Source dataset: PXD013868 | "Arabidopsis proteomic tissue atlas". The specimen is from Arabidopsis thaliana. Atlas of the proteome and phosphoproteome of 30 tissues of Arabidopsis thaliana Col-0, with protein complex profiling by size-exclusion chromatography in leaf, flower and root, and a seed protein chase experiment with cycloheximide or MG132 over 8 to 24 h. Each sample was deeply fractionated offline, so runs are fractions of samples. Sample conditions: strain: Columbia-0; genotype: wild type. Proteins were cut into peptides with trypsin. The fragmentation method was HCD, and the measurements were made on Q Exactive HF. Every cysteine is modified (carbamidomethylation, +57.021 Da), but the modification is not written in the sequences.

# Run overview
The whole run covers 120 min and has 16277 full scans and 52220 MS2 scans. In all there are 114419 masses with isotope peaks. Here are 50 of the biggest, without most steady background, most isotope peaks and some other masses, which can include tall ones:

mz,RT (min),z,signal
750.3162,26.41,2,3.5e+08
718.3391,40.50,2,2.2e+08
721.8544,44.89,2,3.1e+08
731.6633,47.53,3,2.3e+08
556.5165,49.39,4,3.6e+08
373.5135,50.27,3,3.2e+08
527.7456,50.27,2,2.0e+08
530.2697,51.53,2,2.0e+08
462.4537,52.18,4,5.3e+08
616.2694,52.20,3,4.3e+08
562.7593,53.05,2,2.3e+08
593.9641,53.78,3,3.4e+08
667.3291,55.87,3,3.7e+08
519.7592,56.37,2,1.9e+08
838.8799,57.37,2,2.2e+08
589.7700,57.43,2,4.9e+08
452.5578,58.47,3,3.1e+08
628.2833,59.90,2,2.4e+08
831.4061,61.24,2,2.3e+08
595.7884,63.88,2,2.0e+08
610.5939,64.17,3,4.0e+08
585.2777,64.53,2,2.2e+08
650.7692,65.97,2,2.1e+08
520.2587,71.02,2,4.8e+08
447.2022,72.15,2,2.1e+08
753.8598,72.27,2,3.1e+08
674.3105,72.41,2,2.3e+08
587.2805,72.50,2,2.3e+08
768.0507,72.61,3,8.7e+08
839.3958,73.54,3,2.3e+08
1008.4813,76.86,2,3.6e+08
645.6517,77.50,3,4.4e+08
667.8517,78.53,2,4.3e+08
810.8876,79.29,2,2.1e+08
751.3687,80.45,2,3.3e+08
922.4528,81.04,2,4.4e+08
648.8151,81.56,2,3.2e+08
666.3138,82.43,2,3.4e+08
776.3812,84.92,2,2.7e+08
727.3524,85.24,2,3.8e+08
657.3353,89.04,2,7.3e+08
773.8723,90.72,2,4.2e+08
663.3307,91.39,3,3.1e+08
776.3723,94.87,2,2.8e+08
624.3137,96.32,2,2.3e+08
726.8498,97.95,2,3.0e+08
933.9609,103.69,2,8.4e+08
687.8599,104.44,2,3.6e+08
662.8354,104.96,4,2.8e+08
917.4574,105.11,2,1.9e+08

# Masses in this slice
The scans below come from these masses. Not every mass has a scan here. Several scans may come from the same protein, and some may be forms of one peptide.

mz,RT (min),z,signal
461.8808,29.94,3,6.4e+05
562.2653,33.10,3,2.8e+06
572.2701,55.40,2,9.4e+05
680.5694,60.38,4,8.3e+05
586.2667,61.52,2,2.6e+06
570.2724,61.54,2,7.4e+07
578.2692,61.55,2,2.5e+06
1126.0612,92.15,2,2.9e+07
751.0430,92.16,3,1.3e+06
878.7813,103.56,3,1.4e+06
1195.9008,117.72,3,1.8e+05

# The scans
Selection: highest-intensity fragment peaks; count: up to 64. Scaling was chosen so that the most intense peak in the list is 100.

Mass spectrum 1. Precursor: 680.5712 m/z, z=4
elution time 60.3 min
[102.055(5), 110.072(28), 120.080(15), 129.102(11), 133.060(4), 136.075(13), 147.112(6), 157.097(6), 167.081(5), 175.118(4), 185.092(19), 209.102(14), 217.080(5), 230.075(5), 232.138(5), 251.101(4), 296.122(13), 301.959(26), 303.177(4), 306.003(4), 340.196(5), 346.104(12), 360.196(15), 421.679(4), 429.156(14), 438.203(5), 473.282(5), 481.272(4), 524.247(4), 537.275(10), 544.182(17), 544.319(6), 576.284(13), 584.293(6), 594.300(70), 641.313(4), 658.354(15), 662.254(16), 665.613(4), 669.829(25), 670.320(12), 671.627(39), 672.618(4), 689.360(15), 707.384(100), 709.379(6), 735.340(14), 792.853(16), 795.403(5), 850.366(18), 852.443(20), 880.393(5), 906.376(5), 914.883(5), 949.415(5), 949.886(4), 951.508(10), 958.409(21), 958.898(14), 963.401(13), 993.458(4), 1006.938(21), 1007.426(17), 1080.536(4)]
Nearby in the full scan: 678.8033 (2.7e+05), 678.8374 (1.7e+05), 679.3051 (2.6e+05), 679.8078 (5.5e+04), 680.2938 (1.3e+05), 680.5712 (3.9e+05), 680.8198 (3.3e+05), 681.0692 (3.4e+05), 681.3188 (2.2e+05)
What each peak is: 102.055 -> imm. E | 110.072 -> imm. H | 129.102 -> int(VG-CO) | 157.097 -> int(VG) | 167.081 -> int(PS-H2O) | 175.118 -> y1 | 185.092 -> int(PS) | 209.102 -> b2 | 217.080 -> int(SE) | 232.138 -> y2 | 303.177 -> y3 | 360.196 -> y4 | 429.156 -> int(PSED) | 438.203 -> b5 | 473.282 -> y5 | 537.275 -> b6 | 544.182 -> int(PSEDD) | 544.319 -> y6 | 576.284 -> b7-H2O | 584.293 -> y12++ | 594.300 -> b7 | 641.313 -> y13++ | 658.354 -> y7 | 669.829 -> y14++ | 671.627 -> y20+++ | 689.360 -> b8-H2O | 707.384 -> b8 | 735.340 -> y15++ | 792.853 -> y16++ | 795.403 -> y8 | 850.366 -> y17++ | 852.443 -> y9 | 906.376 -> y18-NH3++ | 914.883 -> y18++ | 949.415 -> y19-H2O++ | 949.886 -> y19-NH3++ | 951.508 -> y10 | 958.409 -> y19++ | 1006.938 -> y20++ | 1080.536 -> y11
First choice: AHGTAVGLPSEDDMGNSEVGHNALGAGR
Assignment confidence: 99%
Protein: Probable 2,3-bisphosphoglycerate-independent phosphoglycerate mutase 2 (PGM2, Q9M9K1) (or a close relative)

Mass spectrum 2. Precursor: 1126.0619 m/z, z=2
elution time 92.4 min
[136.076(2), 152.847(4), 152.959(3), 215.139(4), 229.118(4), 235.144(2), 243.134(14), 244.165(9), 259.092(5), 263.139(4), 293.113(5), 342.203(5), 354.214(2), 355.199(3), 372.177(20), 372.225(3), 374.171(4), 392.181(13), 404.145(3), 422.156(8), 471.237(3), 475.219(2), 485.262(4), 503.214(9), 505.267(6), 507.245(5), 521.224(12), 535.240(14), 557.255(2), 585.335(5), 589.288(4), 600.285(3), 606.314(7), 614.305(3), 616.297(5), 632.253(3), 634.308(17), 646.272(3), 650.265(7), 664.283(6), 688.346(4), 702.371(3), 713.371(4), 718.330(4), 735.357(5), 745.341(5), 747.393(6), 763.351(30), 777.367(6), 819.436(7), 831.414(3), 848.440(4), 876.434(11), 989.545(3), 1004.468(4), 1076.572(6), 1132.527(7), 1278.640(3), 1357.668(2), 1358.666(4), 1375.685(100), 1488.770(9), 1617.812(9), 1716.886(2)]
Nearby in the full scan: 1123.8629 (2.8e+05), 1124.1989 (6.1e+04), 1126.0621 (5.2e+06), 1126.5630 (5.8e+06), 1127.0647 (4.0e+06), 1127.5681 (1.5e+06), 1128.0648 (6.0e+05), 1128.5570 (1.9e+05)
What each peak is: 136.076 -> imm. Y | 215.139 -> a2 | 229.118 -> int(VE) | 235.144 -> int(YV-CO) | 243.134 -> b2 | 244.165 -> y2 | 259.092 -> int(EE) | 263.139 -> int(YV) | 293.113 -> int(EY) | 342.203 -> int(VEI) | 354.214 -> y3-H2O | 355.199 -> y3-NH3 | 372.177 -> b3 | 372.225 -> y3 | 374.171 -> int(EYV-H2O) | 392.181 -> int(EYV) | 404.145 -> int(EEY-H2O) | 422.156 -> int(EEY) | 505.267 -> int(YVEI) | 507.245 -> a4 | 521.224 -> int(EEYV) | 535.240 -> b4 | 557.255 -> int(PSDSGI) | 585.335 -> y5 | 606.314 -> a5 | 616.297 -> b5-H2O | 634.308 -> b5 | 688.346 -> y13++ | 735.357 -> a6 | 745.341 -> b6-H2O | 763.351 -> b6 | 819.436 -> y7 | 848.440 -> a7 | 876.434 -> b7 | 989.545 -> y9 | 1076.572 -> y10 | 1278.640 -> y12 | 1357.668 -> y13-H2O | 1358.666 -> y13-NH3 | 1375.685 -> y13 | 1488.770 -> y14 | 1617.812 -> y15 | 1716.886 -> y16
First choice: LEEYVEIPSDSGISFNVQPK
Assignment confidence: 99%
Protein: Probable 2,3-bisphosphoglycerate-independent phosphoglycerate mutase 2 (PGM2, Q9M9K1) (or a close relative)

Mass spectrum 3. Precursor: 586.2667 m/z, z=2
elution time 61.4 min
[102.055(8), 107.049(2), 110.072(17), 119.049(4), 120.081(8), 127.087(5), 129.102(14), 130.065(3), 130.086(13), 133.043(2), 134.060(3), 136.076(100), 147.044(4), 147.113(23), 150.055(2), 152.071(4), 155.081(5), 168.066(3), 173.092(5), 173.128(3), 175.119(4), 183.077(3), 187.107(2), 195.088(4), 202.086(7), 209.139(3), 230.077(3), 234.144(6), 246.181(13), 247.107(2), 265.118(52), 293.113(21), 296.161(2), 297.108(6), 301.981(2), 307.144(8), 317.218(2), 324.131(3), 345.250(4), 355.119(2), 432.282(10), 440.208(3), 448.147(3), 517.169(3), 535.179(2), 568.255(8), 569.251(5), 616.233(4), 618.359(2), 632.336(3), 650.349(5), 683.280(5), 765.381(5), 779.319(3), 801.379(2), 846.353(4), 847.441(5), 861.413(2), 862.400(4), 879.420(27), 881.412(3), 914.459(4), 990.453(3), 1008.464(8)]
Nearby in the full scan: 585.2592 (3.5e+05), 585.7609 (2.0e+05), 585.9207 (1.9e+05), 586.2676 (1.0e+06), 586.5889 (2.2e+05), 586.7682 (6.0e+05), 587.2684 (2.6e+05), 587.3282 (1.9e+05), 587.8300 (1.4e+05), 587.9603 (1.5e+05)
What each peak is: 102.055 -> imm. E | 129.102 -> y1-H2O | 130.086 -> y1-NH3 | 136.076 -> imm. Y | 147.113 -> y1 | 187.107 -> int(SV) | 230.077 -> int(ND) | 246.181 -> y2 | 265.118 -> a2 | 293.113 -> b2 | 345.250 -> y3 | 432.282 -> y4 | 448.147 -> int(NDW[Dioxidation]) | 535.179 -> int(NDW[Dioxidation]S) | 632.336 -> y5-H2O | 650.349 -> y5 | 765.381 -> y6 | 861.413 -> y7-H2O | 862.400 -> y7-NH3 | 879.420 -> y7 | 990.453 -> y8-H2O | 1008.464 -> y8
First choice: YENDW[Dioxidation]SVVK
Assignment confidence: 90%
Protein: Probable 2,3-bisphosphoglycerate-independent phosphoglycerate mutase 2 (PGM2, Q9M9K1)

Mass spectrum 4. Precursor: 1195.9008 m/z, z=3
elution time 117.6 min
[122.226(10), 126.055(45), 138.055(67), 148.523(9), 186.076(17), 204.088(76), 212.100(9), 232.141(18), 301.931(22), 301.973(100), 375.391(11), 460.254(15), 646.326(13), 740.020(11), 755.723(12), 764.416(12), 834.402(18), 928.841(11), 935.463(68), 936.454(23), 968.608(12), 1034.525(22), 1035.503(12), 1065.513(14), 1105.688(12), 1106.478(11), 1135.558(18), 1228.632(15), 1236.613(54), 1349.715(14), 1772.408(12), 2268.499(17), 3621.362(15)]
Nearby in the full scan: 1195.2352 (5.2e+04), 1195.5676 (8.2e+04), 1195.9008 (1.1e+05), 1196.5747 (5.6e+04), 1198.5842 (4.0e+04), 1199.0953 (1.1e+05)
What each peak is: 232.141 -> y2 | 460.254 -> y4 | 646.326 -> y5 | 834.402 -> y7 | 935.463 -> y8 | 1034.525 -> y9 | 1065.513 -> b11 | 1135.558 -> y10 | 1236.613 -> y11 | 1349.715 -> y12
First choice: HTGPGVLSMANSGEDTNGSQFFITTVTTSWLDGR at M+2
Assignment confidence: 75%
Other candidates: HTGPGVLSMANSGEDTN[Deamidated]GSQFFITTVTTSWLDGR at M+1, 15%
Protein: Peptidyl-prolyl cis-trans isomerase CYP19-4 (CYP19-4, Q8LDP4)

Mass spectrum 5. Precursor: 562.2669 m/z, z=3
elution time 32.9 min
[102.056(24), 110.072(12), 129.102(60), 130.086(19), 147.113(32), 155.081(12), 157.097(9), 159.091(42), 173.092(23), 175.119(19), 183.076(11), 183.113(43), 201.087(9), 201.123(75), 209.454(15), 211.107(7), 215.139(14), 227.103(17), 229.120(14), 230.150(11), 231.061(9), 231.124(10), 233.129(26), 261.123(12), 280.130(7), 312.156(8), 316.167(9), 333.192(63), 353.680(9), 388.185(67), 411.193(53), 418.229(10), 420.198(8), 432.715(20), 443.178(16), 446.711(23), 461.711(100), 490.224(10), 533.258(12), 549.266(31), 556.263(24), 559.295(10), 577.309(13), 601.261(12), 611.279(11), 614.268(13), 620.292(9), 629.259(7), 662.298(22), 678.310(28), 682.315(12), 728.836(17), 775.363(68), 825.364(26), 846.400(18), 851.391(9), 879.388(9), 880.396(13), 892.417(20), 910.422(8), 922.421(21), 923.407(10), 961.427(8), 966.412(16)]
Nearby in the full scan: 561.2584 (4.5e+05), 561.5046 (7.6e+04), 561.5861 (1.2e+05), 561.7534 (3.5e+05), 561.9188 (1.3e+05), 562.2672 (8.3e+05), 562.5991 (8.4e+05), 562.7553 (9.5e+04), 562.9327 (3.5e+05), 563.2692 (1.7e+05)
What each peak is: 102.056 -> a1 | 110.072 -> imm. H | 129.102 -> y1-H2O | 130.086 -> y1-NH3 | 147.113 -> y1 | 159.091 -> imm. W | 201.123 -> a2 | 211.107 -> b2-H2O | 227.103 -> int(PE) | 229.120 -> b2 | 230.150 -> int(TK) | 312.156 -> b3-H2O | 316.167 -> y2-NH3 | 333.192 -> y2 | 353.680 -> b6-H2O++ | 388.185 -> y6++ | 411.193 -> b7-H2O++ | 420.198 -> b7++ | 443.178 -> int(PESE) | 446.711 -> b8-H2O++ | 549.266 -> y4 | 556.263 -> precursor-H2O+++ | 577.309 -> b5-H2O | 614.268 -> y10++ | 629.259 -> int(PESEW) | 678.310 -> y5 | 728.836 -> y12++ | 775.363 -> y6 | 846.400 -> y7 | 892.417 -> b8-H2O | 910.422 -> b8 | 961.427 -> y8
First choice: EVTKHEDAPESEWK
Assignment confidence: 99%
Protein: Probable pectate lyase 18 (At4g24780, Q9C5M8)

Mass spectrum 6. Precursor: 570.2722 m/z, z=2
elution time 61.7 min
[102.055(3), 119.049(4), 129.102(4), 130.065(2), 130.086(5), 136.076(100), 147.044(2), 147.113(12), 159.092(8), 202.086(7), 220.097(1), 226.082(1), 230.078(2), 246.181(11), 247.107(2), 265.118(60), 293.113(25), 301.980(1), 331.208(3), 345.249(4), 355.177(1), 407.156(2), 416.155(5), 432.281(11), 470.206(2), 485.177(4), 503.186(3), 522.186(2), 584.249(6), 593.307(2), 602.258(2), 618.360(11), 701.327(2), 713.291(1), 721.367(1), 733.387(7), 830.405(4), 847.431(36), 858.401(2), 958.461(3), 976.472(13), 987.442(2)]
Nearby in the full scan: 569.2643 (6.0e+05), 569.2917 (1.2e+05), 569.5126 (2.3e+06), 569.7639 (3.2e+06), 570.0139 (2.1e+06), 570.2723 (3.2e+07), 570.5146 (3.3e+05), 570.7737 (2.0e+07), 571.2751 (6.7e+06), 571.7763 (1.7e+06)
Against scan 3, the neutral mass is about 31.99 Da lighter. Shared peaks include that scan's b2, y1, y2, y3 and y4. Shifted by that mass: that scan's y5 to 618.360, y6 to 733.387, y7 to 847.431, y8 to 976.472.
What each peak is: 102.055 -> imm. E | 129.102 -> y1-H2O | 130.086 -> y1-NH3 | 136.076 -> imm. Y | 147.113 -> y1 | 159.092 -> imm. W | 230.078 -> int(ND) | 246.181 -> y2 | 265.118 -> a2 | 293.113 -> b2 | 345.249 -> y3 | 407.156 -> b3 | 416.155 -> int(NDW) | 432.281 -> y4 | 503.186 -> int(NDWS) | 522.186 -> b4 | 618.360 -> y5 | 733.387 -> y6 | 830.405 -> y7-NH3 | 847.431 -> y7 | 958.461 -> y8-H2O | 976.472 -> y8
First choice: YENDWSVVK
Assignment confidence: 99%
Protein: Probable 2,3-bisphosphoglycerate-independent phosphoglycerate mutase 2 (PGM2, Q9M9K1)

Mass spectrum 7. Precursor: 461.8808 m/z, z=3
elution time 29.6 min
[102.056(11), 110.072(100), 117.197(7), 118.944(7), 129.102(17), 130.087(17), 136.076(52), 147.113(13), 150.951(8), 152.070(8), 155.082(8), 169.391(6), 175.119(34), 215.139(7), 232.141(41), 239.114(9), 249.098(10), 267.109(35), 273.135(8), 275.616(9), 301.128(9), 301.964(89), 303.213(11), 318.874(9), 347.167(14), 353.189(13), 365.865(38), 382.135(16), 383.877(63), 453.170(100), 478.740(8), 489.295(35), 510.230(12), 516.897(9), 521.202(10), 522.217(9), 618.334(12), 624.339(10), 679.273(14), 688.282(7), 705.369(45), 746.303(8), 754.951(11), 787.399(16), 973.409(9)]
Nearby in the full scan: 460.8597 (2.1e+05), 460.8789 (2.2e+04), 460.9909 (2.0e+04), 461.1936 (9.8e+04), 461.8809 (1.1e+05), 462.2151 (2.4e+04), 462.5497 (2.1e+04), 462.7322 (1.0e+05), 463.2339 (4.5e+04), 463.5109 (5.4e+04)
What each peak is: 102.056 -> imm. E | 110.072 -> imm. H | 175.119 -> y1 | 239.114 -> a2 | 249.098 -> b2-H2O | 267.109 -> b2 | 275.616 -> b5++ | 303.213 -> y2 | 353.189 -> y5++ | 382.135 -> b3 | 453.170 -> b4 | 489.295 -> y3 | 618.334 -> y4 | 679.273 -> b6 | 705.369 -> y5
First choice: HEDAPESEWKR
Assignment confidence: 99%
Protein: Probable pectate lyase 18 (At4g24780, Q9C5M8)

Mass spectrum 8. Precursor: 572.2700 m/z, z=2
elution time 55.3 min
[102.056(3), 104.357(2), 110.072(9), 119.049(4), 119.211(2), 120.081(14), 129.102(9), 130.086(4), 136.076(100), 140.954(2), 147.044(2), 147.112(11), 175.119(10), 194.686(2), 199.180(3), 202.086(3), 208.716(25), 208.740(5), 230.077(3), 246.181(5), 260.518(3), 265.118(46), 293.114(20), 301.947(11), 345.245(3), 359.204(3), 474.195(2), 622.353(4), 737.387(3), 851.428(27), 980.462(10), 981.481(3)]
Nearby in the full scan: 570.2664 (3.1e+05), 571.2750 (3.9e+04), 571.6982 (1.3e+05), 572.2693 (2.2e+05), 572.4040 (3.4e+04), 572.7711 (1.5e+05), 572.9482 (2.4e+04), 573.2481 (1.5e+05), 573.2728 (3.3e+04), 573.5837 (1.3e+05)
Relative to scan 6, this peptide measures about 4.00 Da heavier. Recurring here: scan 6's b2, y1, y2 and y3. Moved by the same mass: that scan's y5 to 622.353, y6 to 737.387, y7 to 851.428, y8 to 980.462.
What each peak is: 102.056 -> imm. E | 129.102 -> y1-H2O | 130.086 -> y1-NH3 | 136.076 -> imm. Y | 147.112 -> y1 | 230.077 -> int(ND) | 246.181 -> y2 | 265.118 -> a2 | 293.114 -> b2 | 345.245 -> y3 | 622.353 -> y5 | 737.387 -> y6 | 851.428 -> y7 | 980.462 -> y8
First choice: YENDW[Trp->Kynurenin]SVVK
Assignment confidence: 85%
Protein: Probable 2,3-bisphosphoglycerate-independent phosphoglycerate mutase 2 (PGM2, Q9M9K1)

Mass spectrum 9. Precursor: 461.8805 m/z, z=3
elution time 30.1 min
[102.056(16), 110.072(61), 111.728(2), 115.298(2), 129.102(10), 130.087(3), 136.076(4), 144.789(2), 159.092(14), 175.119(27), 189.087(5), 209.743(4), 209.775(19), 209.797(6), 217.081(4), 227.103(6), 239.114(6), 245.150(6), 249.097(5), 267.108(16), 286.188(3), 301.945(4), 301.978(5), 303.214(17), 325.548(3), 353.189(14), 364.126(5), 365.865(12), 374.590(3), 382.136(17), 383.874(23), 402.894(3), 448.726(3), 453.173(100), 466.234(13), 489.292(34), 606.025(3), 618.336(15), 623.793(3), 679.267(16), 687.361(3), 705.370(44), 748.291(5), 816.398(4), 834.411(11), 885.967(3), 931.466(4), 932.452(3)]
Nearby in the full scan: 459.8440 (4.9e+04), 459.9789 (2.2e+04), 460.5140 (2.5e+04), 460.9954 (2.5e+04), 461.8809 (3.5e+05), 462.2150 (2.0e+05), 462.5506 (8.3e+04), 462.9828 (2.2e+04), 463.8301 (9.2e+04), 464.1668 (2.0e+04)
The same precursor as scan 7. Recurring here: that scan's b4, b6, y1, y2, y3, y4, y5 and y5++.
What each peak is: 102.056 -> imm. E | 110.072 -> imm. H | 159.092 -> imm. W | 175.119 -> y1 | 189.087 -> int(ES-CO) | 217.081 -> int(ES) | 227.103 -> int(PE) | 239.114 -> a2 | 245.150 -> y3++ | 249.097 -> b2-H2O | 267.108 -> b2 | 286.188 -> y2-NH3 | 303.214 -> y2 | 353.189 -> y5++ | 364.126 -> b3-H2O | 382.136 -> b3 | 453.173 -> b4 | 466.234 -> y7++ | 489.292 -> y3 | 618.336 -> y4 | 623.793 -> y10++ | 679.267 -> b6 | 687.361 -> y5-H2O | 705.370 -> y5 | 748.291 -> b7-H2O | 816.398 -> y6-H2O | 834.411 -> y6 | 931.466 -> y7
First choice: HEDAPESEWKR
Assignment confidence: 99%
Protein: Probable pectate lyase 18 (At4g24780, Q9C5M8)

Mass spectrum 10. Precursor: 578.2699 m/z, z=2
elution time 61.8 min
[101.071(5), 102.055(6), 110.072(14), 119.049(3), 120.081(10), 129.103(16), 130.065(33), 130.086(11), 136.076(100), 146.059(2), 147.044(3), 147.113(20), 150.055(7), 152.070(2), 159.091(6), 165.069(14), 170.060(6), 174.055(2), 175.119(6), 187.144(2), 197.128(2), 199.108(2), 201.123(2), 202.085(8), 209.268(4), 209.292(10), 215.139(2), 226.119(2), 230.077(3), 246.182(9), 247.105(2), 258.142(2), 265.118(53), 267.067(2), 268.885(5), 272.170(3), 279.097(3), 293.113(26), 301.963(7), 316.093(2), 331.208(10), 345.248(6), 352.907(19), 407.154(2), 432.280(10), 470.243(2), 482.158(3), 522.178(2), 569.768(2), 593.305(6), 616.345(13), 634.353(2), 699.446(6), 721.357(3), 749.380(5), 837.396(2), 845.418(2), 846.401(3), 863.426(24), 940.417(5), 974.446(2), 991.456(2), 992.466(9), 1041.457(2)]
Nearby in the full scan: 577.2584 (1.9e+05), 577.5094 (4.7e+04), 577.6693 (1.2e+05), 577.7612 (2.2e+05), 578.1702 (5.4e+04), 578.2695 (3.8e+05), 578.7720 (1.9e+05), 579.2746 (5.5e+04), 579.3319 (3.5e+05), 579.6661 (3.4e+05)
Relative to scan 6, the neutral mass is about 16.00 Da heavier. The peaks in common include scan 6's b2, b3, b4, y1, y2, y3 and y4. Moved by the same mass: scan 6's y5 to 634.353, y6 to 749.380, y7 to 863.426, y8 to 992.466.
What each peak is: 102.055 -> imm. E | 129.103 -> y1-H2O | 130.086 -> y1-NH3 | 136.076 -> imm. Y | 147.113 -> y1 | 159.091 -> imm. W | 230.077 -> int(ND) | 246.182 -> y2 | 265.118 -> a2 | 293.113 -> b2 | 345.248 -> y3 | 407.154 -> b3 | 432.280 -> y4 | 522.178 -> b4 | 616.345 -> y5-H2O | 634.353 -> y5 | 749.380 -> y6 | 845.418 -> y7-H2O | 846.401 -> y7-NH3 | 863.426 -> y7 | 974.446 -> y8-H2O | 992.466 -> y8
First choice: YENDW[Oxidation]SVVK
Assignment confidence: 90%
Protein: Probable 2,3-bisphosphoglycerate-independent phosphoglycerate mutase 2 (PGM2, Q9M9K1)

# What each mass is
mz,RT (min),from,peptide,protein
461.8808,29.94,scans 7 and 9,HEDAPESEWKR,At4g24780
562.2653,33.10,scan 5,EVTKHEDAPESEWK,At4g24780
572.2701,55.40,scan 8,YENDW[Trp->Kynurenin]SVVK,PGM2
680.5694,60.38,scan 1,AHGTAVGLPSEDDMGNSEVGHNALGAGR,PGM2 (or a close relative)
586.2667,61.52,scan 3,YENDW[Dioxidation]SVVK,PGM2
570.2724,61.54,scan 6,YENDWSVVK,PGM2
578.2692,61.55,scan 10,YENDW[Oxidation]SVVK,PGM2
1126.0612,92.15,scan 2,LEEYVEIPSDSGISFNVQPK,PGM2 (or a close relative)
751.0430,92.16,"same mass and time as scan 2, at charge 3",LEEYVEIPSDSGISFNVQPK,PGM2 (or a close relative)
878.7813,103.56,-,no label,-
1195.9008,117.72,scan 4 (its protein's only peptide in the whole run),HTGPGVLSMANSGEDTNGSQFFITTVTTSWLDGR at M+2 (uncertain),CYP19-4 (rests on one peptide)

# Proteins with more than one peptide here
- Scans 1, 2, 3, 6, 8 and 10: 3 peptides of Probable 2,3-bisphosphoglycerate-independent phosphoglycerate mutase 2 (PGM2, Q9M9K1). These scans cover residues 66-93, 215-223 and 382-401 of its 560 residues. 2 of the peptides could also come from a close relative.
- Scans 5, 7 and 9: 2 peptides of Probable pectate lyase 18 (At4g24780, Q9C5M8). These scans cover residues 335-349 of its 408 residues.